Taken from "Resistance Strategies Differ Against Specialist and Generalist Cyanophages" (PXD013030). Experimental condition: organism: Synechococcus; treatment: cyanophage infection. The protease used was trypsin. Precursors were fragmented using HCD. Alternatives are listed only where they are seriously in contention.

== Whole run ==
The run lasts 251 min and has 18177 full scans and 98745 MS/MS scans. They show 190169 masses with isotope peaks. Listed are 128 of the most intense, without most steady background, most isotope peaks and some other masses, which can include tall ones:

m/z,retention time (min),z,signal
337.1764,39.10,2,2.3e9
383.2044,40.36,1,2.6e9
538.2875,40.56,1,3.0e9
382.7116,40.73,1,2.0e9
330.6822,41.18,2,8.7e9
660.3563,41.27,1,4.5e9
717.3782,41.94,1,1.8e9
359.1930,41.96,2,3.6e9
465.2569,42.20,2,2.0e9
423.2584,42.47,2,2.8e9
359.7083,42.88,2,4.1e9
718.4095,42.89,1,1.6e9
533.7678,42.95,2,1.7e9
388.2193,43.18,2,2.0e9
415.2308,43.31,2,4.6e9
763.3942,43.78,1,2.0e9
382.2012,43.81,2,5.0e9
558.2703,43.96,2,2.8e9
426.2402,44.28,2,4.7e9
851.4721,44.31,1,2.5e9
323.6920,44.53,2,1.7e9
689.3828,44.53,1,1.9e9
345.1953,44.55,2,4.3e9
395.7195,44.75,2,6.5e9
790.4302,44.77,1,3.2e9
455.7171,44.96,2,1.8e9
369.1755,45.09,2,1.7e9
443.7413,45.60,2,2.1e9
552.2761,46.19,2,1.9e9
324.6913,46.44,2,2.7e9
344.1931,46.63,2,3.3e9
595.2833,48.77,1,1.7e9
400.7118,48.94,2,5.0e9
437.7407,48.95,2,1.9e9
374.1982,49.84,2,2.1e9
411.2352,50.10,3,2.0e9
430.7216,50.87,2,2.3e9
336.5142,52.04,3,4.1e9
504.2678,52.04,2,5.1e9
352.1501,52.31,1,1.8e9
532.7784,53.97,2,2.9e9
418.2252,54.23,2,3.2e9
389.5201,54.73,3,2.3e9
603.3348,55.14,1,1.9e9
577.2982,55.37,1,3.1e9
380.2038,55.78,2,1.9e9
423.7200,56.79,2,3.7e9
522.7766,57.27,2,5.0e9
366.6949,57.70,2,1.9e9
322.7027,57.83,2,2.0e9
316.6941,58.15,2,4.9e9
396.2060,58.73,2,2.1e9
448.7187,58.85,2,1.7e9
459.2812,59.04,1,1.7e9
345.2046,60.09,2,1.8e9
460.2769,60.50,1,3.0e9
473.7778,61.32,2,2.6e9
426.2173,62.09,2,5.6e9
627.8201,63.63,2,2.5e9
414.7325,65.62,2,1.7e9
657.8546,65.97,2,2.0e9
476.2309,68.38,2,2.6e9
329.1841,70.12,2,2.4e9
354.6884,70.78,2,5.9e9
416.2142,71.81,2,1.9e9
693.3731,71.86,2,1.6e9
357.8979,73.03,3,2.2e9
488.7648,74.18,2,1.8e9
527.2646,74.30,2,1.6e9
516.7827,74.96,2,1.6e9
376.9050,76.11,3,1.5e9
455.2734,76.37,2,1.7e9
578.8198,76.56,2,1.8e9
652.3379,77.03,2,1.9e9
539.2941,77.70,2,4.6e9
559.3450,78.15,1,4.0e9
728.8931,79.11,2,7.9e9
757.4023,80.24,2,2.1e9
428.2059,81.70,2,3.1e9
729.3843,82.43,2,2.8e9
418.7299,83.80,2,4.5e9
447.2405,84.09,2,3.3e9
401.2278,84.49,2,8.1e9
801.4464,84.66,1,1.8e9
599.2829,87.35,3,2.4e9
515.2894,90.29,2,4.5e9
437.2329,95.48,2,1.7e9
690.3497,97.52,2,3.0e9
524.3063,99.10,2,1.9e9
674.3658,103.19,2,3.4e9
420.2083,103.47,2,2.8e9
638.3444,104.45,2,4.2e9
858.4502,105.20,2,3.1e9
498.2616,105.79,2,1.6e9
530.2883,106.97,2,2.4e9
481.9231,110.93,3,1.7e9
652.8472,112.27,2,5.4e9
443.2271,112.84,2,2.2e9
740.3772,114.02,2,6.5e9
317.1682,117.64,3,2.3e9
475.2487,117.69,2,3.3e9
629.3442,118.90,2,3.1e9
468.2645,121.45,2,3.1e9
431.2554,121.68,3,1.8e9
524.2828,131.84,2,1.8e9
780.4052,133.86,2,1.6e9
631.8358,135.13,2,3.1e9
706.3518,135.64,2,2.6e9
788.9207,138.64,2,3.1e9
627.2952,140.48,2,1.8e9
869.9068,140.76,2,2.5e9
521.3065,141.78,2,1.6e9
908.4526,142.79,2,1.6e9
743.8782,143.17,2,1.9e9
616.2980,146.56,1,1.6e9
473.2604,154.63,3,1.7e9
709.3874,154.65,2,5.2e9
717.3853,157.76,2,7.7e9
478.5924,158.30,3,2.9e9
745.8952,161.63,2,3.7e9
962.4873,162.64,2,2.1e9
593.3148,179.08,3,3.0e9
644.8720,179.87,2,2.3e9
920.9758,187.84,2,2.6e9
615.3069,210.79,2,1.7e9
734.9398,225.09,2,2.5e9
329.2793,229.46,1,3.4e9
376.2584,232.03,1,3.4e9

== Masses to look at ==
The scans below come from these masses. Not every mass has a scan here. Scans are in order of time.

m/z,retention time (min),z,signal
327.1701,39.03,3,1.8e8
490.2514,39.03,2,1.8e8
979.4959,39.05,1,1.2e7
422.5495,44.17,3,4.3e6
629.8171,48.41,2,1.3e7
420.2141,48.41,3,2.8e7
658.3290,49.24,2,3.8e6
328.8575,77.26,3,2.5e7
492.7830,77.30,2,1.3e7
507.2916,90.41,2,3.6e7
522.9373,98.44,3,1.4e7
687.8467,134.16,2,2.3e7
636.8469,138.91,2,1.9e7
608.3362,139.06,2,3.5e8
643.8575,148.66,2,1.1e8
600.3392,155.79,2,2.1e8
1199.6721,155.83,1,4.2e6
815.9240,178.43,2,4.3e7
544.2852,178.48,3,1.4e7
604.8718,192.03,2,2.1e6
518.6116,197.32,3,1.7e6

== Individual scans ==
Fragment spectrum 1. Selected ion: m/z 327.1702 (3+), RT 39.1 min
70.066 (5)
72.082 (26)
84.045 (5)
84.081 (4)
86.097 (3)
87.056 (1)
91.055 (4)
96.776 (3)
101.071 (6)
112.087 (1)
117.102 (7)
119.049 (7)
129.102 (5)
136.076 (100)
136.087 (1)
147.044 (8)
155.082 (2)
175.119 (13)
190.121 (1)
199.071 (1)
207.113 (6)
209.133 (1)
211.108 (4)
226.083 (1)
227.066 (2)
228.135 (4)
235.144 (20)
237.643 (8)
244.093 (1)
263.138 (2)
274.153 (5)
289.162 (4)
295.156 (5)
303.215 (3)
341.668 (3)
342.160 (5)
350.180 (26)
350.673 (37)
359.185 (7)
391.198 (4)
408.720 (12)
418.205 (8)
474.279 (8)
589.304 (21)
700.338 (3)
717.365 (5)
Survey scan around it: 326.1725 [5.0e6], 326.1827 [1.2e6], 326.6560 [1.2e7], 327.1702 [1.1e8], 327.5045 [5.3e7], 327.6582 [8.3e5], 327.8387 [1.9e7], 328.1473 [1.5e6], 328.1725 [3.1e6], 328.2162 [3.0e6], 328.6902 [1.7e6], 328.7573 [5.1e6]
Ranked matches:
* YVQDGNKR: 0.99
Labelled peaks:
70.066 (5) (none)
72.082 (26) (imm V)
84.045 (5) (imm Q-NH3)
84.081 (4) (imm K-NH3)
86.097 (3) (none)
87.056 (1) (imm N)
91.055 (4) (none)
96.776 (3) (none)
101.071 (6) (imm Q)
112.087 (1) (imm R-NH3)
117.102 (7) (none)
119.049 (7) (none)
129.102 (5) (none)
136.076 (100) (imm Y)
136.087 (1) (none)
147.044 (8) (none)
155.082 (2) (none)
175.119 (13) (y1)
190.121 (1) (none)
199.071 (1) (none)
207.113 (6) (none)
209.133 (1) (y3^2)
211.108 (4) (none)
226.083 (1) (none)
227.066 (2) (none)
228.135 (4) (int(VQ))
235.144 (20) (a2)
237.643 (8) (y4^2)
244.093 (1) (int(QD))
263.138 (2) (b2)
274.153 (5) (none)
289.162 (4) (none)
295.156 (5) (y5^2)
303.215 (3) (y2)
341.668 (3) (none)
342.160 (5) (none)
350.180 (26) (y6-H2O^2)
350.673 (37) (y6-NH3^2)
359.185 (7) (y6^2)
391.198 (4) (b3)
408.720 (12) (y7^2)
418.205 (8) (none)
474.279 (8) (y4)
589.304 (21) (y5)
700.338 (3) (y6-NH3)
717.365 (5) (y6)

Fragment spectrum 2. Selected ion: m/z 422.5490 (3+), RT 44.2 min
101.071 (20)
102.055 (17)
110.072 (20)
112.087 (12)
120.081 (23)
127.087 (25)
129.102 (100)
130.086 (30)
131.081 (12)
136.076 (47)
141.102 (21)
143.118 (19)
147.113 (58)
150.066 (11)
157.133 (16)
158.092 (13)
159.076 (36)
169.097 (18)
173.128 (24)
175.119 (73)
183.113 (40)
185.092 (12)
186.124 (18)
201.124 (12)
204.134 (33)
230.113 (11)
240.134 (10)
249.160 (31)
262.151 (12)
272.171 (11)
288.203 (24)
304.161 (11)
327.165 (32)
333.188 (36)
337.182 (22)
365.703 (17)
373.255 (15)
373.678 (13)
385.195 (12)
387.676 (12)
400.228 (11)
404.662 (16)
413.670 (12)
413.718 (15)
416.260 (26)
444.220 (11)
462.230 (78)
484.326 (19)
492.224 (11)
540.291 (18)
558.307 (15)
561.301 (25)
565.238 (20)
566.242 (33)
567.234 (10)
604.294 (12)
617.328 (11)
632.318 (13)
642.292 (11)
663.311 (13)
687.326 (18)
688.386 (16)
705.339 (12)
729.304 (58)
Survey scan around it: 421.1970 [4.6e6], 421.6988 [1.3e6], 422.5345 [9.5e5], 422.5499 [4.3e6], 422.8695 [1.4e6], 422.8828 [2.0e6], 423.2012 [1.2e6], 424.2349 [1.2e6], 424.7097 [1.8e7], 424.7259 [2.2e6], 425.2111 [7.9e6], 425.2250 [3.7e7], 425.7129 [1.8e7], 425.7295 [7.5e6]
Ranked matches:
* KTDTSATVEASR: 0.99
Labelled peaks:
101.071 (20) (none)
102.055 (17) (imm E)
110.072 (20) (none)
112.087 (12) (imm R-NH3)
120.081 (23) (none)
127.087 (25) (none)
129.102 (100) (none)
130.086 (30) (none)
131.081 (12) (none)
136.076 (47) (none)
141.102 (21) (none)
143.118 (19) (none)
147.113 (58) (none)
150.066 (11) (none)
157.133 (16) (none)
158.092 (13) (y1-NH3)
159.076 (36) (none)
169.097 (18) (none)
173.128 (24) (none)
175.119 (73) (y1)
183.113 (40) (none)
185.092 (12) (none)
186.124 (18) (none)
201.124 (12) (none)
204.134 (33) (none)
230.113 (11) (none)
240.134 (10) (none)
249.160 (31) (none)
262.151 (12) (y2)
272.171 (11) (none)
288.203 (24) (none)
304.161 (11) (none)
327.165 (32) (b3-H2O)
333.188 (36) (y3)
337.182 (22) (none)
365.703 (17) (none)
373.255 (15) (none)
373.678 (13) (none)
385.195 (12) (none)
387.676 (12) (none)
400.228 (11) (none)
404.662 (16) (none)
413.670 (12) (none)
413.718 (15) (none)
416.260 (26) (none)
444.220 (11) (y4-H2O)
462.230 (78) (y4)
484.326 (19) (none)
492.224 (11) (none)
540.291 (18) (none)
558.307 (15) (none)
561.301 (25) (y5)
565.238 (20) (none)
566.242 (33) (none)
567.234 (10) (none)
604.294 (12) (b6)
617.328 (11) (none)
632.318 (13) (none)
642.292 (11) (none)
663.311 (13) (none)
687.326 (18) (b7-H2O)
688.386 (16) (none)
705.339 (12) (b7)
729.304 (58) (none)

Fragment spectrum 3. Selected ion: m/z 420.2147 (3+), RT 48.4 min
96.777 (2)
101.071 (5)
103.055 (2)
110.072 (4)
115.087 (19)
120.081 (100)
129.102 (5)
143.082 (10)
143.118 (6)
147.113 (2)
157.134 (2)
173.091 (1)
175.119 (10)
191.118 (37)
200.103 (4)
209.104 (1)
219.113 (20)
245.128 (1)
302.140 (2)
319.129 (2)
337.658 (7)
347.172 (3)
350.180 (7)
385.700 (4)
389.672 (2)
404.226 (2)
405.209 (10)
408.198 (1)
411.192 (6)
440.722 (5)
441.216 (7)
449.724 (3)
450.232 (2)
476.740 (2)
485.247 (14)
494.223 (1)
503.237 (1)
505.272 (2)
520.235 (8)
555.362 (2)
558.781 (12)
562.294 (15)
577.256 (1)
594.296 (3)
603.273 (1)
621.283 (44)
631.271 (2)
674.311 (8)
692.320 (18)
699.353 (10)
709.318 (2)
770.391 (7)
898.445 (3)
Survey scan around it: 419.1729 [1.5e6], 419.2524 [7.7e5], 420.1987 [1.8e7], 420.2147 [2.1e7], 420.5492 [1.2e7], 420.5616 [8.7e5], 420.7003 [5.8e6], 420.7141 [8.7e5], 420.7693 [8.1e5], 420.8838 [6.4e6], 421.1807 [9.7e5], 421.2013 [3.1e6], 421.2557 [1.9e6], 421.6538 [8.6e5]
Ranked matches:
* AAFAQAHGTAASR: 0.99
Labelled peaks:
96.777 (2) (none)
101.071 (5) (imm Q)
103.055 (2) (none)
110.072 (4) (imm H)
115.087 (19) (a2)
120.081 (100) (imm F)
129.102 (5) (none)
143.082 (10) (b2)
143.118 (6) (none)
147.113 (2) (none)
157.134 (2) (none)
173.091 (1) (int(TA))
175.119 (10) (y1)
191.118 (37) (int(AF-CO))
200.103 (4) (int(AQ))
209.104 (1) (int(AH))
219.113 (20) (int(AF))
245.128 (1) (none)
302.140 (2) (none)
319.129 (2) (none)
337.658 (7) (none)
347.172 (3) (int(FAQ))
350.180 (7) (y7^2)
385.700 (4) (y8^2)
389.672 (2) (none)
404.226 (2) (y4)
405.209 (10) (none)
408.198 (1) (int(AQAH))
411.192 (6) (none)
440.722 (5) (y9-H2O^2)
441.216 (7) (y9-NH3^2)
449.724 (3) (y9^2)
450.232 (2) (none)
476.740 (2) (none)
485.247 (14) (y10^2)
494.223 (1) (none)
503.237 (1) (none)
505.272 (2) (y5)
520.235 (8) (none)
555.362 (2) (none)
558.781 (12) (y11^2)
562.294 (15) (y6)
577.256 (1) (none)
594.296 (3) (y12^2)
603.273 (1) (none)
621.283 (44) (none)
631.271 (2) (none)
674.311 (8) (none)
692.320 (18) (none)
699.353 (10) (y7)
709.318 (2) (none)
770.391 (7) (y8)
898.445 (3) (y9)

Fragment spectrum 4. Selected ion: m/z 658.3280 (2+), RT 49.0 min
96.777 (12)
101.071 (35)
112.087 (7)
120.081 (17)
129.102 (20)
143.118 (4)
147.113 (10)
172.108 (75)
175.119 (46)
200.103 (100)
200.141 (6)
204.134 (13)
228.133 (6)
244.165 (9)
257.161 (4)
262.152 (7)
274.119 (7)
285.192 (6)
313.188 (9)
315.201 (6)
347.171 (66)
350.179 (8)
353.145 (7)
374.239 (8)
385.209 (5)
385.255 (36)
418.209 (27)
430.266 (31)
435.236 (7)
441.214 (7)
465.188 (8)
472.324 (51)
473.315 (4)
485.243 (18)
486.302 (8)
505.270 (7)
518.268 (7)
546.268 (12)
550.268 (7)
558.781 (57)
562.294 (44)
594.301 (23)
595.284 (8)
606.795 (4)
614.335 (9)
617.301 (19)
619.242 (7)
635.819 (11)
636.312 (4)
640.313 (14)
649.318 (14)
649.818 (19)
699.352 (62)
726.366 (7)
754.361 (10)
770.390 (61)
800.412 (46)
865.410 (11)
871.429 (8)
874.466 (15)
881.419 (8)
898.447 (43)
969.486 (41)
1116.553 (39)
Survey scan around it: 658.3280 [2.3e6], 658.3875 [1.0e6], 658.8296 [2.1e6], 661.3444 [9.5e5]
Compared with scan 3, the neutral mass is about 57.02 Da heavier. Recurring here: that scan's y6, y7, y7^2, y8, y9, y10^2, y11^2 and y12^2. Moved by the same mass: scan 3's b2 to 200.103.
Ranked matches:
* [Carbamidomethyl]-AAFAQAHGTAASR: 0.85
Labelled peaks:
96.777 (12) (none)
101.071 (35) (a1)
112.087 (7) (imm R-NH3)
120.081 (17) (imm F)
129.102 (20) (none)
143.118 (4) (none)
147.113 (10) (none)
172.108 (75) (a2)
175.119 (46) (y1)
200.103 (100) (b2)
200.141 (6) (none)
204.134 (13) (none)
228.133 (6) (none)
244.165 (9) (none)
257.161 (4) (none)
262.152 (7) (y2)
274.119 (7) (none)
285.192 (6) (none)
313.188 (9) (none)
315.201 (6) (none)
347.171 (66) (b3)
350.179 (8) (y7^2)
353.145 (7) (none)
374.239 (8) (none)
385.209 (5) (none)
385.255 (36) (none)
418.209 (27) (b4)
430.266 (31) (none)
435.236 (7) (none)
441.214 (7) (y9-NH3^2)
465.188 (8) (none)
472.324 (51) (none)
473.315 (4) (none)
485.243 (18) (y10^2)
486.302 (8) (none)
505.270 (7) (y5)
518.268 (7) (a5)
546.268 (12) (b5)
550.268 (7) (y11-NH3^2)
558.781 (57) (y11^2)
562.294 (44) (y6)
594.301 (23) (y12^2)
595.284 (8) (none)
606.795 (4) (none)
614.335 (9) (none)
617.301 (19) (b6)
619.242 (7) (none)
635.819 (11) (none)
636.312 (4) (none)
640.313 (14) (none)
649.318 (14) (parent-H2O^2)
649.818 (19) (parent-NH3^2)
699.352 (62) (y7)
726.366 (7) (a7)
754.361 (10) (b7)
770.390 (61) (y8)
800.412 (46) (none)
865.410 (11) (none)
871.429 (8) (none)
874.466 (15) (none)
881.419 (8) (y9-NH3)
898.447 (43) (y9)
969.486 (41) (y10)
1116.553 (39) (y11)

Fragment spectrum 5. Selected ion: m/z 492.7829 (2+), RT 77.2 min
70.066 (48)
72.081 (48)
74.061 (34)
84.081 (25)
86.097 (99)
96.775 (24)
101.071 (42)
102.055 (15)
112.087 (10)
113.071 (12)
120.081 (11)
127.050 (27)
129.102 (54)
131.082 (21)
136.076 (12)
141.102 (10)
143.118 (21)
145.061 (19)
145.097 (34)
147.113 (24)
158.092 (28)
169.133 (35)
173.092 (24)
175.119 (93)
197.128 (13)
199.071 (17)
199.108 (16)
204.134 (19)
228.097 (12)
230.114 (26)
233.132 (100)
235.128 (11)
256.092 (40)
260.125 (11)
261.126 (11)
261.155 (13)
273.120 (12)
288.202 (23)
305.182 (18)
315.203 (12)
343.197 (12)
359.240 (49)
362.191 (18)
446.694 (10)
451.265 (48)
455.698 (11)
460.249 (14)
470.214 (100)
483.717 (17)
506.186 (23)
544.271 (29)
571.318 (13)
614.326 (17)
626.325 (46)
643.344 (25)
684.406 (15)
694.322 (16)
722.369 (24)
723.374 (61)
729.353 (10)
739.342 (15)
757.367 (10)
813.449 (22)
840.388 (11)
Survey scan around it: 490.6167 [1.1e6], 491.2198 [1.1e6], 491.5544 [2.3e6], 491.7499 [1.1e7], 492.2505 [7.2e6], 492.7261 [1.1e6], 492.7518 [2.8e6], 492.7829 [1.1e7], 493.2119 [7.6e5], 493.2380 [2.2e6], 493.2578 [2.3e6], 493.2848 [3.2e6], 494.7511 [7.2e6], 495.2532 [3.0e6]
Ranked matches:
* [Carbamidomethyl]-SRLPDLAR: 0.85
Labelled peaks:
70.066 (48) (imm P)
72.081 (48) (none)
74.061 (34) (none)
84.081 (25) (none)
86.097 (99) (imm L/I)
96.775 (24) (none)
101.071 (42) (none)
102.055 (15) (none)
112.087 (10) (imm R-NH3)
113.071 (12) (none)
120.081 (11) (none)
127.050 (27) (none)
129.102 (54) (none)
131.082 (21) (none)
136.076 (12) (none)
141.102 (10) (none)
143.118 (21) (none)
145.061 (19) (b1)
145.097 (34) (none)
147.113 (24) (none)
158.092 (28) (y1-NH3)
169.133 (35) (none)
173.092 (24) (none)
175.119 (93) (y1)
197.128 (13) (none)
199.071 (17) (none)
199.108 (16) (none)
204.134 (19) (none)
228.097 (12) (none)
230.114 (26) (none)
233.132 (100) (none)
235.128 (11) (none)
256.092 (40) (none)
260.125 (11) (none)
261.126 (11) (none)
261.155 (13) (none)
273.120 (12) (none)
288.202 (23) (none)
305.182 (18) (none)
315.203 (12) (none)
343.197 (12) (none)
359.240 (49) (y3)
362.191 (18) (none)
446.694 (10) (none)
451.265 (48) (none)
455.698 (11) (none)
460.249 (14) (none)
470.214 (100) (none)
483.717 (17) (none)
506.186 (23) (none)
544.271 (29) (none)
571.318 (13) (y5)
614.326 (17) (none)
626.325 (46) (b5)
643.344 (25) (none)
684.406 (15) (y6)
694.322 (16) (none)
722.369 (24) (none)
723.374 (61) (none)
729.353 (10) (none)
739.342 (15) (none)
757.367 (10) (none)
813.449 (22) (none)
840.388 (11) (none)

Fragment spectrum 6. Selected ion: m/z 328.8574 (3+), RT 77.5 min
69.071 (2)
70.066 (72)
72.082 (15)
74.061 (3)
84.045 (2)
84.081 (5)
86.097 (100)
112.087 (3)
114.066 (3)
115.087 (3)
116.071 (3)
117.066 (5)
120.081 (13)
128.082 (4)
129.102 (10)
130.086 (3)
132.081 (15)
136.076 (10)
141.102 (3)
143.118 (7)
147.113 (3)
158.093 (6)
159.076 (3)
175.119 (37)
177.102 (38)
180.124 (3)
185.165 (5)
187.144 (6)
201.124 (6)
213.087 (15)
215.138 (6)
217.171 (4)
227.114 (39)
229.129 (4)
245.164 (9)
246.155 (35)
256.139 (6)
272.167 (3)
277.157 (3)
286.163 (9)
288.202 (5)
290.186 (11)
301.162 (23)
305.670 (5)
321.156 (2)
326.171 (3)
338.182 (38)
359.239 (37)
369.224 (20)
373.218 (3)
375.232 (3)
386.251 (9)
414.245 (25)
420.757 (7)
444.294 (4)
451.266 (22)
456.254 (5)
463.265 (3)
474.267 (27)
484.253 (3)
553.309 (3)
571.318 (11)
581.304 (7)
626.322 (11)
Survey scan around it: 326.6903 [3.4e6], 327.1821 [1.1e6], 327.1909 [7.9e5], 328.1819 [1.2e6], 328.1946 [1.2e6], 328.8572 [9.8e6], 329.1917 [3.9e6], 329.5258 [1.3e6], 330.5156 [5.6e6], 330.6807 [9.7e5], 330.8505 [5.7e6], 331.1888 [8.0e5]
The same neutral mass as scan 5, at another charge and at about the same time. Shared peaks include that scan's b5, y1, y3 and y5.
Ranked matches:
* [Carbamidomethyl]-SRLPDLAR: 0.85
Labelled peaks:
69.071 (2) (none)
70.066 (72) (imm P)
72.082 (15) (none)
74.061 (3) (none)
84.045 (2) (none)
84.081 (5) (none)
86.097 (100) (imm L/I)
112.087 (3) (imm R-NH3)
114.066 (3) (none)
115.087 (3) (none)
116.071 (3) (none)
117.066 (5) (a1)
120.081 (13) (none)
128.082 (4) (none)
129.102 (10) (none)
130.086 (3) (none)
132.081 (15) (none)
136.076 (10) (none)
141.102 (3) (none)
143.118 (7) (none)
147.113 (3) (none)
158.093 (6) (y1-NH3)
159.076 (3) (none)
175.119 (37) (y1)
177.102 (38) (none)
180.124 (3) (y3^2)
185.165 (5) (none)
187.144 (6) (none)
201.124 (6) (none)
213.087 (15) (int(PD))
215.138 (6) (none)
217.171 (4) (none)
227.114 (39) (none)
229.129 (4) (y2-NH3)
245.164 (9) (none)
246.155 (35) (y2)
256.139 (6) (none)
272.167 (3) (none)
277.157 (3) (y5-H2O^2)
286.163 (9) (y5^2)
288.202 (5) (none)
290.186 (11) (none)
301.162 (23) (b2)
305.670 (5) (none)
321.156 (2) (none)
326.171 (3) (int(LPD))
338.182 (38) (none)
359.239 (37) (y3)
369.224 (20) (none)
373.218 (3) (none)
375.232 (3) (none)
386.251 (9) (a3)
414.245 (25) (b3)
420.757 (7) (y7^2)
444.294 (4) (none)
451.266 (22) (none)
456.254 (5) (y4-H2O)
463.265 (3) (none)
474.267 (27) (y4)
484.253 (3) (none)
553.309 (3) (y5-H2O)
571.318 (11) (y5)
581.304 (7) (none)
626.322 (11) (b5)

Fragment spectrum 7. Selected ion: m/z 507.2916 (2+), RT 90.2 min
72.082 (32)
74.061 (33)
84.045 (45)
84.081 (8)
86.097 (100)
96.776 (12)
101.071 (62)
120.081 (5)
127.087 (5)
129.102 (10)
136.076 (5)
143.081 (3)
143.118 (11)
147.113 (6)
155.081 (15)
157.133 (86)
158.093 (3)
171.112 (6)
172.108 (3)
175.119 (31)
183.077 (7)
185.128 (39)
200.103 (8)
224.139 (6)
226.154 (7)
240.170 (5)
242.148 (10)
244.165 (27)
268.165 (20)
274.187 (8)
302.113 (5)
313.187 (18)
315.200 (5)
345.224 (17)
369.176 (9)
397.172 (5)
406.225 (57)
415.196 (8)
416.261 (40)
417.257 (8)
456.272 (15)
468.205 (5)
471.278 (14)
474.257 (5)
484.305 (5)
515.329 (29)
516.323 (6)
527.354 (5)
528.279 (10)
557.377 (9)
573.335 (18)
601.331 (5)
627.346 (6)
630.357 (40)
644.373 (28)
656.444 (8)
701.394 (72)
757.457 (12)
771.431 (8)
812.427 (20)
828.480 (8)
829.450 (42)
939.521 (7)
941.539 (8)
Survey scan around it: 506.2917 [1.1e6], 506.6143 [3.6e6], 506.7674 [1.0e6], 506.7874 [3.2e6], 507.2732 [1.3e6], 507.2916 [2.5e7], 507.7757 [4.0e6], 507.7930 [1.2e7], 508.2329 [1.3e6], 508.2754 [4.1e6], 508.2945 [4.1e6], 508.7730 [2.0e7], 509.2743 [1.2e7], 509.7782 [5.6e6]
Ranked matches:
* ALQADVAAVR: 0.99
Labelled peaks:
72.082 (32) (imm V)
74.061 (33) (none)
84.045 (45) (imm Q-NH3)
84.081 (8) (none)
86.097 (100) (imm L/I)
96.776 (12) (none)
101.071 (62) (imm Q)
120.081 (5) (none)
127.087 (5) (none)
129.102 (10) (none)
136.076 (5) (none)
143.081 (3) (int(AA))
143.118 (11) (int(VA-CO))
147.113 (6) (none)
155.081 (15) (none)
157.133 (86) (a2)
158.093 (3) (y1-NH3)
171.112 (6) (int(VA))
172.108 (3) (int(QA-CO))
175.119 (31) (y1)
183.077 (7) (none)
185.128 (39) (b2)
200.103 (8) (int(QA))
224.139 (6) (none)
226.154 (7) (none)
240.170 (5) (none)
242.148 (10) (int(LQ))
244.165 (27) (none)
268.165 (20) (none)
274.187 (8) (y2)
302.113 (5) (none)
313.187 (18) (b3)
315.200 (5) (none)
345.224 (17) (y3)
369.176 (9) (none)
397.172 (5) (none)
406.225 (57) (y8-H2O^2)
415.196 (8) (none)
416.261 (40) (y4)
417.257 (8) (none)
456.272 (15) (none)
468.205 (5) (none)
471.278 (14) (none)
474.257 (5) (none)
484.305 (5) (none)
515.329 (29) (y5)
516.323 (6) (none)
527.354 (5) (none)
528.279 (10) (none)
557.377 (9) (none)
573.335 (18) (none)
601.331 (5) (none)
627.346 (6) (none)
630.357 (40) (y6)
644.373 (28) (none)
656.444 (8) (none)
701.394 (72) (y7)
757.457 (12) (none)
771.431 (8) (none)
812.427 (20) (y8-NH3)
828.480 (8) (none)
829.450 (42) (y8)
939.521 (7) (none)
941.539 (8) (none)

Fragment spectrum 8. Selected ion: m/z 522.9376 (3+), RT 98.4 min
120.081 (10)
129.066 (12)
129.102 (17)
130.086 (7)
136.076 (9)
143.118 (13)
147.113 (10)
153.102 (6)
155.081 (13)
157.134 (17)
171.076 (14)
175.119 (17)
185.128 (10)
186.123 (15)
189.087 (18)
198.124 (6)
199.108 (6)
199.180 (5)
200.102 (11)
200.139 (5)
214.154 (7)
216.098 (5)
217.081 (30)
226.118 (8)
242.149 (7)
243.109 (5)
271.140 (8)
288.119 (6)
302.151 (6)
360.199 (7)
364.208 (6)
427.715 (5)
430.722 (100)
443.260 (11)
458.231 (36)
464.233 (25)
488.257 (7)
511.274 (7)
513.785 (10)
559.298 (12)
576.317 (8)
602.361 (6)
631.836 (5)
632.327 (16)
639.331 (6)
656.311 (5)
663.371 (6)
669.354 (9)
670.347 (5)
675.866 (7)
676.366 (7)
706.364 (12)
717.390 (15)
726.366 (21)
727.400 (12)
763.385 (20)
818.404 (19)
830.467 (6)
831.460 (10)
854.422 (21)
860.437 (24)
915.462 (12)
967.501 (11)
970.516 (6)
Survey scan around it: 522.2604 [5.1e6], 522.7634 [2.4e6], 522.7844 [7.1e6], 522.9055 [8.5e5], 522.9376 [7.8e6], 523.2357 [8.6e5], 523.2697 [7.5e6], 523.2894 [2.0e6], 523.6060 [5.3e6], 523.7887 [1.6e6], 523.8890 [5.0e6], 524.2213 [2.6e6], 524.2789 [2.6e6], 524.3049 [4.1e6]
Ranked matches:
* TDAQALIQSQAQHR: 0.99
Labelled peaks:
120.081 (10) (none)
129.066 (12) (none)
129.102 (17) (none)
130.086 (7) (none)
136.076 (9) (none)
143.118 (13) (none)
147.113 (10) (none)
153.102 (6) (none)
155.081 (13) (none)
157.134 (17) (none)
171.076 (14) (none)
175.119 (17) (y1)
185.128 (10) (none)
186.123 (15) (none)
189.087 (18) (a2)
198.124 (6) (none)
199.108 (6) (none)
199.180 (5) (none)
200.102 (11) (none)
200.139 (5) (none)
214.154 (7) (none)
216.098 (5) (none)
217.081 (30) (b2)
226.118 (8) (none)
242.149 (7) (none)
243.109 (5) (none)
271.140 (8) (int(AQA))
288.119 (6) (b3)
302.151 (6) (none)
360.199 (7) (none)
364.208 (6) (none)
427.715 (5) (y7^2)
430.722 (100) (none)
443.260 (11) (none)
458.231 (36) (none)
464.233 (25) (none)
488.257 (7) (none)
511.274 (7) (y4)
513.785 (10) (none)
559.298 (12) (none)
576.317 (8) (y10^2)
602.361 (6) (none)
631.836 (5) (y11-NH3^2)
632.327 (16) (none)
639.331 (6) (y5)
656.311 (5) (none)
663.371 (6) (none)
669.354 (9) (none)
670.347 (5) (none)
675.866 (7) (y12^2)
676.366 (7) (y12^2 iso1)
706.364 (12) (none)
717.390 (15) (none)
726.366 (21) (y6)
727.400 (12) (none)
763.385 (20) (none)
818.404 (19) (none)
830.467 (6) (none)
831.460 (10) (none)
854.422 (21) (y7)
860.437 (24) (none)
915.462 (12) (none)
967.501 (11) (y8)
970.516 (6) (none)

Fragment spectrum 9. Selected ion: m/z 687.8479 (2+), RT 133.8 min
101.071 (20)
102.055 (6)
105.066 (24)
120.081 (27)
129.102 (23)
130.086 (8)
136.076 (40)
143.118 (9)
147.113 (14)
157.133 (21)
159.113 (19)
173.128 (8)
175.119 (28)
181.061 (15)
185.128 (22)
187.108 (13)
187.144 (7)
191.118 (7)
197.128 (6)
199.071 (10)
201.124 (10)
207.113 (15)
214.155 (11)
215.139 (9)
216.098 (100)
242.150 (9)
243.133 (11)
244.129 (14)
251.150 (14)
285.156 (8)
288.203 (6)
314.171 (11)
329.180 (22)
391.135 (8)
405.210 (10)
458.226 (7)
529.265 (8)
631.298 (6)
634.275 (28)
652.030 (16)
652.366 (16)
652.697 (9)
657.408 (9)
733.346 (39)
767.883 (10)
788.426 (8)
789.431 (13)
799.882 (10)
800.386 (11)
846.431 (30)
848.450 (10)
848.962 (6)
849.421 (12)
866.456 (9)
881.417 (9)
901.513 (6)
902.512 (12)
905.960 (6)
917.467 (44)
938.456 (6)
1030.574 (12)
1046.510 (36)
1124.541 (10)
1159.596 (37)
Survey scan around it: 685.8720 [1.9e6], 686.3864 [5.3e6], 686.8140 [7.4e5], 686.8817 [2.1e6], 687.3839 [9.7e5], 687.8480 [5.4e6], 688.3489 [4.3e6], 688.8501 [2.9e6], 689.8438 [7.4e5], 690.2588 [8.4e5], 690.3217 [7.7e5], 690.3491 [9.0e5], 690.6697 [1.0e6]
Ranked matches:
* SQLEALVNDTER: 0.99
Labelled peaks:
101.071 (20) (imm Q)
102.055 (6) (imm E)
105.066 (24) (none)
120.081 (27) (none)
129.102 (23) (none)
130.086 (8) (none)
136.076 (40) (none)
143.118 (9) (none)
147.113 (14) (none)
157.133 (21) (none)
159.113 (19) (none)
173.128 (8) (none)
175.119 (28) (y1)
181.061 (15) (none)
185.128 (22) (none)
187.108 (13) (none)
187.144 (7) (none)
191.118 (7) (none)
197.128 (6) (none)
199.071 (10) (b2-NH3)
201.124 (10) (none)
207.113 (15) (none)
214.155 (11) (none)
215.139 (9) (none)
216.098 (100) (b2)
242.150 (9) (none)
243.133 (11) (none)
244.129 (14) (none)
251.150 (14) (none)
285.156 (8) (none)
288.203 (6) (none)
314.171 (11) (int(LEA))
329.180 (22) (b3)
391.135 (8) (none)
405.210 (10) (y3)
458.226 (7) (b4)
529.265 (8) (b5)
631.298 (6) (none)
634.275 (28) (y5)
652.030 (16) (none)
652.366 (16) (none)
652.697 (9) (none)
657.408 (9) (none)
733.346 (39) (y6)
767.883 (10) (none)
788.426 (8) (none)
789.431 (13) (none)
799.882 (10) (none)
800.386 (11) (none)
846.431 (30) (y7)
848.450 (10) (none)
848.962 (6) (none)
849.421 (12) (none)
866.456 (9) (none)
881.417 (9) (none)
901.513 (6) (none)
902.512 (12) (none)
905.960 (6) (none)
917.467 (44) (y8)
938.456 (6) (none)
1030.574 (12) (none)
1046.510 (36) (y9)
1124.541 (10) (none)
1159.596 (37) (y10)

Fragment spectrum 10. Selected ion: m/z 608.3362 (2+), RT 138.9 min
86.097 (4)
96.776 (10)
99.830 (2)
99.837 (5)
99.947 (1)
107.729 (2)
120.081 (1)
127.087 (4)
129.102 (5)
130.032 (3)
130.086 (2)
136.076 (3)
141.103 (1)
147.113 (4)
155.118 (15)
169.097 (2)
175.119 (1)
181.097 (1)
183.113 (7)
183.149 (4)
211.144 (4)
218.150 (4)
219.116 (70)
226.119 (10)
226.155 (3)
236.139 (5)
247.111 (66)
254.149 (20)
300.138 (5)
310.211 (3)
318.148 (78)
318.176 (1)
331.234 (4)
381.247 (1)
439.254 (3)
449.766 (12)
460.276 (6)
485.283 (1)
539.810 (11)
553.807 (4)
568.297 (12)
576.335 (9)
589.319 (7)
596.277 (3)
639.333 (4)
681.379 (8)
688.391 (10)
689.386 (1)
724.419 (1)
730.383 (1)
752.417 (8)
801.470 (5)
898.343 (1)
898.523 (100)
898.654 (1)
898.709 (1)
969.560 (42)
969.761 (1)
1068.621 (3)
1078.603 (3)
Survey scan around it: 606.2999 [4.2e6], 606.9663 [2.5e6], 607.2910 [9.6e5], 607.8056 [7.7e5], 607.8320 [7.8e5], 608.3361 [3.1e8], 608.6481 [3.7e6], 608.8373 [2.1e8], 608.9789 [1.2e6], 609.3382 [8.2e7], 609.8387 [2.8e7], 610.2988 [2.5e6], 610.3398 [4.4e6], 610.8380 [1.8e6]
Ranked matches:
* M[Oxidation]VAPIVEEIAK: 0.99
Labelled peaks:
86.097 (4) (imm L/I)
96.776 (10) (none)
99.830 (2) (none)
99.837 (5) (none)
99.947 (1) (none)
107.729 (2) (none)
120.081 (1) (none)
127.087 (4) (none)
129.102 (5) (y1-H2O)
130.032 (3) (none)
130.086 (2) (y1-NH3)
136.076 (3) (none)
141.103 (1) (int(AP-CO))
147.113 (4) (y1)
155.118 (15) (none)
169.097 (2) (int(AP))
175.119 (1) (none)
181.097 (1) (none)
183.113 (7) (b2-CH4SO)
183.149 (4) (int(PI-CO))
211.144 (4) (int(PI))
218.150 (4) (y2)
219.116 (70) (a2)
226.119 (10) (none)
226.155 (3) (none)
236.139 (5) (none)
247.111 (66) (b2)
254.149 (20) (b3-CH4SO)
300.138 (5) (b3-H2O)
310.211 (3) (int(PIV))
318.148 (78) (b3)
318.176 (1) (none)
331.234 (4) (y3)
381.247 (1) (int(VAPI))
439.254 (3) (int(PIVE))
449.766 (12) (y8^2)
460.276 (6) (y4)
485.283 (1) (y9^2)
539.810 (11) (none)
553.807 (4) (none)
568.297 (12) (int(PIVEE))
576.335 (9) (parent-CH4SO^2)
589.319 (7) (y5)
596.277 (3) (none)
639.333 (4) (none)
681.379 (8) (int(PIVEEI))
688.391 (10) (y6)
689.386 (1) (none)
724.419 (1) (none)
730.383 (1) (none)
752.417 (8) (none)
801.470 (5) (y7)
898.343 (1) (none)
898.523 (100) (y8)
898.654 (1) (none)
898.709 (1) (none)
969.560 (42) (y9)
969.761 (1) (none)
1068.621 (3) (y10)
1078.603 (3) (none)

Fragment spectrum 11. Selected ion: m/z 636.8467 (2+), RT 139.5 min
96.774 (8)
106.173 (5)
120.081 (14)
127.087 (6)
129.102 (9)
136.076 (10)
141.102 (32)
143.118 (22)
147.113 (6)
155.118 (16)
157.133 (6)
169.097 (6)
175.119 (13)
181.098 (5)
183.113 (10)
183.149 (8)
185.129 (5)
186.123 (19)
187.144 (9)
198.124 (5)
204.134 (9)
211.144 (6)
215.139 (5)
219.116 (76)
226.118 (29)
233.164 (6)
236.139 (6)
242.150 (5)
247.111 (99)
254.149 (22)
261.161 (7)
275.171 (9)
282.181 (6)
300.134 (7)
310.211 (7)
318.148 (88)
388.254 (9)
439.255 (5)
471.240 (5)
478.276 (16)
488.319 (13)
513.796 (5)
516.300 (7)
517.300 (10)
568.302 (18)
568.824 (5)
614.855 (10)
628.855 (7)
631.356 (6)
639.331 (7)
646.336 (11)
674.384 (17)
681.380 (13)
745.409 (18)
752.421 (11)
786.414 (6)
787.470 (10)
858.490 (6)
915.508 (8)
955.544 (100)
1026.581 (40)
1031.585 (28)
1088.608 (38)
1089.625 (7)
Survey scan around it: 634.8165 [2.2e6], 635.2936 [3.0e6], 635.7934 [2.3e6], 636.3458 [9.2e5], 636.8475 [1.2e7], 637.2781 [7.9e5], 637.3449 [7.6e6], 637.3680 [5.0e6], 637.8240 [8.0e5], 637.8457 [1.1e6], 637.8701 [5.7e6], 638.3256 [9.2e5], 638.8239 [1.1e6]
Ranked matches: no reliable match

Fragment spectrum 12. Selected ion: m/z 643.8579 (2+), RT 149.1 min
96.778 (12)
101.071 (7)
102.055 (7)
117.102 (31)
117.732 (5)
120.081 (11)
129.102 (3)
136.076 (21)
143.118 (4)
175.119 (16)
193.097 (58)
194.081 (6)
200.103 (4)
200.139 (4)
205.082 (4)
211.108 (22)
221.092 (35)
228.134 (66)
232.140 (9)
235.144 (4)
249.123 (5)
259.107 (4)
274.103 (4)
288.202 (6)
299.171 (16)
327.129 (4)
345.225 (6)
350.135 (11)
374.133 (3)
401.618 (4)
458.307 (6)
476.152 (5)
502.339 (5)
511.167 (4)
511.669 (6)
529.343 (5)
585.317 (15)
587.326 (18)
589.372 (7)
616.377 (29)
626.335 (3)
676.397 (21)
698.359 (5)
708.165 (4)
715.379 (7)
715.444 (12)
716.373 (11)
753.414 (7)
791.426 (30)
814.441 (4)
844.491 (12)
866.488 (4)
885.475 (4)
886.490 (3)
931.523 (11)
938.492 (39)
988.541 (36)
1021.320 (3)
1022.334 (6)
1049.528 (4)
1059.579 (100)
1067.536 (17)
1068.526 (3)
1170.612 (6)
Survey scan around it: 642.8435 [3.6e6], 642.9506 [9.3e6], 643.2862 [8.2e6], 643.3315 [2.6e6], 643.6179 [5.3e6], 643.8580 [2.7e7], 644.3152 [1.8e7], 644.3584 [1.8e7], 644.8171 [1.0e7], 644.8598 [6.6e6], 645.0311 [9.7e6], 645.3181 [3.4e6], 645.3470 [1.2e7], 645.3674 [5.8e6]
Ranked matches:
* VQAGSEVSALLGR: 0.99
Labelled peaks:
96.778 (12) (none)
101.071 (7) (imm Q)
102.055 (7) (imm E)
117.102 (31) (none)
117.732 (5) (none)
120.081 (11) (none)
129.102 (3) (none)
136.076 (21) (none)
143.118 (4) (none)
175.119 (16) (y1)
193.097 (58) (none)
194.081 (6) (none)
200.103 (4) (int(QA))
200.139 (4) (a2)
205.082 (4) (none)
211.108 (22) (b2-NH3)
221.092 (35) (none)
228.134 (66) (b2)
232.140 (9) (y2)
235.144 (4) (none)
249.123 (5) (none)
259.107 (4) (none)
274.103 (4) (int(GSE))
288.202 (6) (none)
299.171 (16) (b3)
327.129 (4) (none)
345.225 (6) (y3)
350.135 (11) (none)
374.133 (3) (none)
401.618 (4) (none)
458.307 (6) (y4)
476.152 (5) (none)
502.339 (5) (none)
511.167 (4) (none)
511.669 (6) (none)
529.343 (5) (y5)
585.317 (15) (y12-H2O^2)
587.326 (18) (none)
589.372 (7) (none)
616.377 (29) (y6)
626.335 (3) (none)
676.397 (21) (none)
698.359 (5) (none)
708.165 (4) (none)
715.379 (7) (none)
715.444 (12) (y7)
716.373 (11) (none)
753.414 (7) (none)
791.426 (30) (none)
814.441 (4) (none)
844.491 (12) (y8)
866.488 (4) (none)
885.475 (4) (none)
886.490 (3) (none)
931.523 (11) (y9)
938.492 (39) (none)
988.541 (36) (y10)
1021.320 (3) (none)
1022.334 (6) (none)
1049.528 (4) (none)
1059.579 (100) (y11)
1067.536 (17) (none)
1068.526 (3) (none)
1170.612 (6) (y12-NH3)

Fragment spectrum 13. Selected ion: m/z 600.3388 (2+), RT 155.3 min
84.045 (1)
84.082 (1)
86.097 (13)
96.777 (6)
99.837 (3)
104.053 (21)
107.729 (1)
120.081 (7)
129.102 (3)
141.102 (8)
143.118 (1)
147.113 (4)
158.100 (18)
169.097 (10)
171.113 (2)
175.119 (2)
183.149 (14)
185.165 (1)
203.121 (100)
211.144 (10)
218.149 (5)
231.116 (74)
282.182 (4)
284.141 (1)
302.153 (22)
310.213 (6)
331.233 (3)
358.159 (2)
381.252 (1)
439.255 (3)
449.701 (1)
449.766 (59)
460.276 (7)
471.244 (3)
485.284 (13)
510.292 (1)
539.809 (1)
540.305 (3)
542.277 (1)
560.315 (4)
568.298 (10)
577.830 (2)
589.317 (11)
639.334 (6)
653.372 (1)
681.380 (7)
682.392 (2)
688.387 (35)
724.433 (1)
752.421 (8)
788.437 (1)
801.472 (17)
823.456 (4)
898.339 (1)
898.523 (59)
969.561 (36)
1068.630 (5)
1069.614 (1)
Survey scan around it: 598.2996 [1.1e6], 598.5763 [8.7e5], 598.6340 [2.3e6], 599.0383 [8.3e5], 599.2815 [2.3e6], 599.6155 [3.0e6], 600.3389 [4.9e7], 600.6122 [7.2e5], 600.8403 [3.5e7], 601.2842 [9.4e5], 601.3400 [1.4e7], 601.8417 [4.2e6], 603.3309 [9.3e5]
Relative to scan 10, this peptide measures about 15.99 Da lighter. Shared peaks include scan 10's y5, y6, y7, y8, y8^2, y9, y9^2 and y10. Moved by the same mass: that scan's b2 to 231.116, b3 to 302.153.
Ranked matches:
* MVAPIVEEIAK: 0.99
Labelled peaks:
84.045 (1) (imm E-H2O)
84.082 (1) (imm K-NH3)
86.097 (13) (imm L/I)
96.777 (6) (none)
99.837 (3) (none)
104.053 (21) (imm M)
107.729 (1) (none)
120.081 (7) (none)
129.102 (3) (y1-H2O)
141.102 (8) (int(AP-CO))
143.118 (1) (int(VA-CO))
147.113 (4) (y1)
158.100 (18) (none)
169.097 (10) (int(AP))
171.113 (2) (int(VA))
175.119 (2) (none)
183.149 (14) (int(PI-CO))
185.165 (1) (none)
203.121 (100) (a2)
211.144 (10) (int(PI))
218.149 (5) (y2)
231.116 (74) (b2)
282.182 (4) (int(API))
284.141 (1) (b3-H2O)
302.153 (22) (b3)
310.213 (6) (int(PIV))
331.233 (3) (y3)
358.159 (2) (int(VEE))
381.252 (1) (int(VAPI))
439.255 (3) (int(PIVE))
449.701 (1) (none)
449.766 (59) (y8^2)
460.276 (7) (y4)
471.244 (3) (int(IVEE))
485.284 (13) (y9^2)
510.292 (1) (none)
539.809 (1) (none)
540.305 (3) (none)
542.277 (1) (none)
560.315 (4) (none)
568.298 (10) (int(PIVEE))
577.830 (2) (none)
589.317 (11) (y5)
639.334 (6) (none)
653.372 (1) (none)
681.380 (7) (int(PIVEEI))
682.392 (2) (none)
688.387 (35) (y6)
724.433 (1) (none)
752.421 (8) (none)
788.437 (1) (none)
801.472 (17) (y7)
823.456 (4) (none)
898.339 (1) (none)
898.523 (59) (y8)
969.561 (36) (y9)
1068.630 (5) (y10)
1069.614 (1) (none)

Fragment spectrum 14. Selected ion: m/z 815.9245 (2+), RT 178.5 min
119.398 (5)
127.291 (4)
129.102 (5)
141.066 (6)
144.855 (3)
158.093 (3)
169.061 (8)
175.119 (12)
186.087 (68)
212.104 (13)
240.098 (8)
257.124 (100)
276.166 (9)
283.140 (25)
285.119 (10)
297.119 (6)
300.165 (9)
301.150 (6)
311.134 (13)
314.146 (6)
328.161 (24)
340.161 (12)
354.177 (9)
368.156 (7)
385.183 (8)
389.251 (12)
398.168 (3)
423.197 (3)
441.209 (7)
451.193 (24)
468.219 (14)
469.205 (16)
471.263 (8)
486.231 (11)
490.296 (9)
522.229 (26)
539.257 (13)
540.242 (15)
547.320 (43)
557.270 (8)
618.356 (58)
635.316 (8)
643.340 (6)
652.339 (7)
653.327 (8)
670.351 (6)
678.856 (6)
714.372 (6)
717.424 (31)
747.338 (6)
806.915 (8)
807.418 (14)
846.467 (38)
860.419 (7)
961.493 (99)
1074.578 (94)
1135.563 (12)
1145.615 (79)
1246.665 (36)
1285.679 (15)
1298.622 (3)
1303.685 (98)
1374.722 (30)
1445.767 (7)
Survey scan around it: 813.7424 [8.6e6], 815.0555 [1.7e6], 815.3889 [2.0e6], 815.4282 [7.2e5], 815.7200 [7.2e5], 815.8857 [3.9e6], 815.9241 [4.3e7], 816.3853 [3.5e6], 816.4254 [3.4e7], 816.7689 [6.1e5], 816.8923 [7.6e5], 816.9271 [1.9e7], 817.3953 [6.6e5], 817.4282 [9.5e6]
Ranked matches:
* ANAAGTALDEVAGTLTR: 0.95
Labelled peaks:
119.398 (5) (none)
127.291 (4) (none)
129.102 (5) (none)
141.066 (6) (none)
144.855 (3) (none)
158.093 (3) (a2)
169.061 (8) (b2-NH3)
175.119 (12) (y1)
186.087 (68) (b2)
212.104 (13) (none)
240.098 (8) (b3-NH3)
257.124 (100) (b3)
276.166 (9) (y2)
283.140 (25) (none)
285.119 (10) (none)
297.119 (6) (none)
300.165 (9) (a4)
301.150 (6) (int(AAGT))
311.134 (13) (b4-NH3)
314.146 (6) (int(NAAG))
328.161 (24) (b4)
340.161 (12) (none)
354.177 (9) (none)
368.156 (7) (b5-NH3)
385.183 (8) (b5)
389.251 (12) (y3)
398.168 (3) (none)
423.197 (3) (none)
441.209 (7) (none)
451.193 (24) (none)
468.219 (14) (b6-H2O)
469.205 (16) (b6-NH3)
471.263 (8) (none)
486.231 (11) (b6)
490.296 (9) (y4)
522.229 (26) (none)
539.257 (13) (b7-H2O)
540.242 (15) (b7-NH3)
547.320 (43) (y5)
557.270 (8) (b7)
618.356 (58) (y6)
635.316 (8) (none)
643.340 (6) (y13-H2O^2)
652.339 (7) (none)
653.327 (8) (b8-NH3)
670.351 (6) (b8)
678.856 (6) (y14-H2O^2)
714.372 (6) (y15-H2O^2)
717.424 (31) (y7)
747.338 (6) (none)
806.915 (8) (parent-H2O^2)
807.418 (14) (parent-H2O^2 iso1)
846.467 (38) (y8)
860.419 (7) (none)
961.493 (99) (y9)
1074.578 (94) (y10)
1135.563 (12) (none)
1145.615 (79) (y11)
1246.665 (36) (y12)
1285.679 (15) (y13-H2O)
1298.622 (3) (none)
1303.685 (98) (y13)
1374.722 (30) (y14)
1445.767 (7) (y15)

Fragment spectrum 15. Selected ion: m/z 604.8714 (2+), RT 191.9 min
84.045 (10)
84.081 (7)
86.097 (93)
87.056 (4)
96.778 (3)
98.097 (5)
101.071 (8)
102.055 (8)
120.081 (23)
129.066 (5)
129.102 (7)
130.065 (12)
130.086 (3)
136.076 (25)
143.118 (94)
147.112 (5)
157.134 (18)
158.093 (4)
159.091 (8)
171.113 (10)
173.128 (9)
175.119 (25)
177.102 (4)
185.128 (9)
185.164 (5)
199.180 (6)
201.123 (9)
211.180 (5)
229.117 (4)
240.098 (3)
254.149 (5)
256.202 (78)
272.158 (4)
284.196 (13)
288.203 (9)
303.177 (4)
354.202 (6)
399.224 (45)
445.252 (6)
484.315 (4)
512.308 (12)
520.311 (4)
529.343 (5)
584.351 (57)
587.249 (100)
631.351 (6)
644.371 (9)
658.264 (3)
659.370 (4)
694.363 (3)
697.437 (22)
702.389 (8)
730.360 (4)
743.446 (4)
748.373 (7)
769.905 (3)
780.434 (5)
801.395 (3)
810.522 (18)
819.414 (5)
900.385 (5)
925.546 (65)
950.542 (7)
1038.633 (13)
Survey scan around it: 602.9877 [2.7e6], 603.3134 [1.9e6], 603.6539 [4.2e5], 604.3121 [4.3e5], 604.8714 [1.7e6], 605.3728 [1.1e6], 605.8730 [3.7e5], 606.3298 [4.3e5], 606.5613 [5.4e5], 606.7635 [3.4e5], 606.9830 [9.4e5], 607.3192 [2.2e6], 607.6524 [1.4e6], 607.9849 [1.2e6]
Ranked matches:
* [Carbamidomethyl]-LLDILPALQR: 0.85
Labelled peaks:
84.045 (10) (imm Q-NH3)
84.081 (7) (none)
86.097 (93) (imm L/I)
87.056 (4) (none)
96.778 (3) (none)
98.097 (5) (none)
101.071 (8) (imm Q)
102.055 (8) (none)
120.081 (23) (none)
129.066 (5) (none)
129.102 (7) (none)
130.065 (12) (none)
130.086 (3) (none)
136.076 (25) (none)
143.118 (94) (a1)
147.112 (5) (none)
157.134 (18) (int(AL-CO))
158.093 (4) (y1-NH3)
159.091 (8) (none)
171.113 (10) (b1)
173.128 (9) (none)
175.119 (25) (y1)
177.102 (4) (none)
185.128 (9) (int(AL))
185.164 (5) (none)
199.180 (6) (none)
201.123 (9) (int(LD-CO))
211.180 (5) (none)
229.117 (4) (int(LD))
240.098 (3) (none)
254.149 (5) (none)
256.202 (78) (a2)
272.158 (4) (none)
284.196 (13) (b2)
288.203 (9) (none)
303.177 (4) (y2)
354.202 (6) (none)
399.224 (45) (b3)
445.252 (6) (none)
484.315 (4) (a4)
512.308 (12) (b4)
520.311 (4) (none)
529.343 (5) (none)
584.351 (57) (y5)
587.249 (100) (none)
631.351 (6) (none)
644.371 (9) (none)
658.264 (3) (none)
659.370 (4) (none)
694.363 (3) (none)
697.437 (22) (y6)
702.389 (8) (none)
730.360 (4) (none)
743.446 (4) (none)
748.373 (7) (none)
769.905 (3) (none)
780.434 (5) (none)
801.395 (3) (none)
810.522 (18) (y7)
819.414 (5) (none)
900.385 (5) (none)
925.546 (65) (y8)
950.542 (7) (none)
1038.633 (13) (y9)

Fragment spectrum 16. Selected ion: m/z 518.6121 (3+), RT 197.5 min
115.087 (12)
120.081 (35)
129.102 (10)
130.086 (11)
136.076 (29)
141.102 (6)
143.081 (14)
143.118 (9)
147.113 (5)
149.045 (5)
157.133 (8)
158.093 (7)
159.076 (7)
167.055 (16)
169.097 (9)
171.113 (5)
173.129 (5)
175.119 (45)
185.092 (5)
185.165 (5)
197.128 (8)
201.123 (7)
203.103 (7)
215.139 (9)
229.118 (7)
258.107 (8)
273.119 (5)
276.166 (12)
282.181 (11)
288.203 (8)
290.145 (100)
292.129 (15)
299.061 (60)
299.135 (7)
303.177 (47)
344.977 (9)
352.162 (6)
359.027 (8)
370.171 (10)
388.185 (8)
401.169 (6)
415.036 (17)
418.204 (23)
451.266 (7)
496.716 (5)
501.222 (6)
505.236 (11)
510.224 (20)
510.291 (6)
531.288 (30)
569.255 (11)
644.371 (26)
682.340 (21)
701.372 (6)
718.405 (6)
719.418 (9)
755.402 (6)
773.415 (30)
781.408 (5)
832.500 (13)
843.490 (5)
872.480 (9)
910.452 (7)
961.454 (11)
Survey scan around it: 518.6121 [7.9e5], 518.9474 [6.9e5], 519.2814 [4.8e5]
Ranked matches:
* AAEEPALVELLDQR: 0.99
Labelled peaks:
115.087 (12) (a2)
120.081 (35) (none)
129.102 (10) (none)
130.086 (11) (none)
136.076 (29) (none)
141.102 (6) (none)
143.081 (14) (b2)
143.118 (9) (none)
147.113 (5) (none)
149.045 (5) (none)
157.133 (8) (none)
158.093 (7) (y1-NH3)
159.076 (7) (none)
167.055 (16) (none)
169.097 (9) (none)
171.113 (5) (none)
173.129 (5) (none)
175.119 (45) (y1)
185.092 (5) (none)
185.165 (5) (none)
197.128 (8) (none)
201.123 (7) (none)
203.103 (7) (none)
215.139 (9) (none)
229.118 (7) (none)
258.107 (8) (none)
273.119 (5) (none)
276.166 (12) (none)
282.181 (11) (int(PAL))
288.203 (8) (none)
290.145 (100) (none)
292.129 (15) (none)
299.061 (60) (none)
299.135 (7) (none)
303.177 (47) (y2)
344.977 (9) (none)
352.162 (6) (none)
359.027 (8) (none)
370.171 (10) (none)
388.185 (8) (none)
401.169 (6) (b4)
415.036 (17) (none)
418.204 (23) (y3)
451.266 (7) (none)
496.716 (5) (none)
501.222 (6) (none)
505.236 (11) (none)
510.224 (20) (none)
510.291 (6) (int(PALVE))
531.288 (30) (y4)
569.255 (11) (b6)
644.371 (26) (y5)
682.340 (21) (b7)
701.372 (6) (none)
718.405 (6) (none)
719.418 (9) (none)
755.402 (6) (y6-H2O)
773.415 (30) (y6)
781.408 (5) (b8)
832.500 (13) (none)
843.490 (5) (none)
872.480 (9) (y7)
910.452 (7) (b9)
961.454 (11) (none)

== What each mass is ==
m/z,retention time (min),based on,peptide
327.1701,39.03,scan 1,YVQDGNKR
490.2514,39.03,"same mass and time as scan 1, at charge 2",YVQDGNKR
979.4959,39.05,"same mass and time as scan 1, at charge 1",YVQDGNKR
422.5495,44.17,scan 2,KTDTSATVEASR
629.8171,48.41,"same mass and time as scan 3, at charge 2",AAFAQAHGTAASR
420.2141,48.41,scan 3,AAFAQAHGTAASR
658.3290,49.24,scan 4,[Carbamidomethyl]-AAFAQAHGTAASR
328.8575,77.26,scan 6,[Carbamidomethyl]-SRLPDLAR
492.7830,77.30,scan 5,[Carbamidomethyl]-SRLPDLAR
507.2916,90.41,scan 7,ALQADVAAVR
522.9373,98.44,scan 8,TDAQALIQSQAQHR
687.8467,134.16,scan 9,SQLEALVNDTER
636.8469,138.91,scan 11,unassigned
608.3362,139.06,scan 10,M[Oxidation]VAPIVEEIAK
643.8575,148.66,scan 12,VQAGSEVSALLGR
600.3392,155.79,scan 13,MVAPIVEEIAK
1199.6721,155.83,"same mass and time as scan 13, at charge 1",MVAPIVEEIAK
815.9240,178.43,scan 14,ANAAGTALDEVAGTLTR
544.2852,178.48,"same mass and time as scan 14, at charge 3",ANAAGTALDEVAGTLTR
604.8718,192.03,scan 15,[Carbamidomethyl]-LLDILPALQR
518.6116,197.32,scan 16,AAEEPALVELLDQR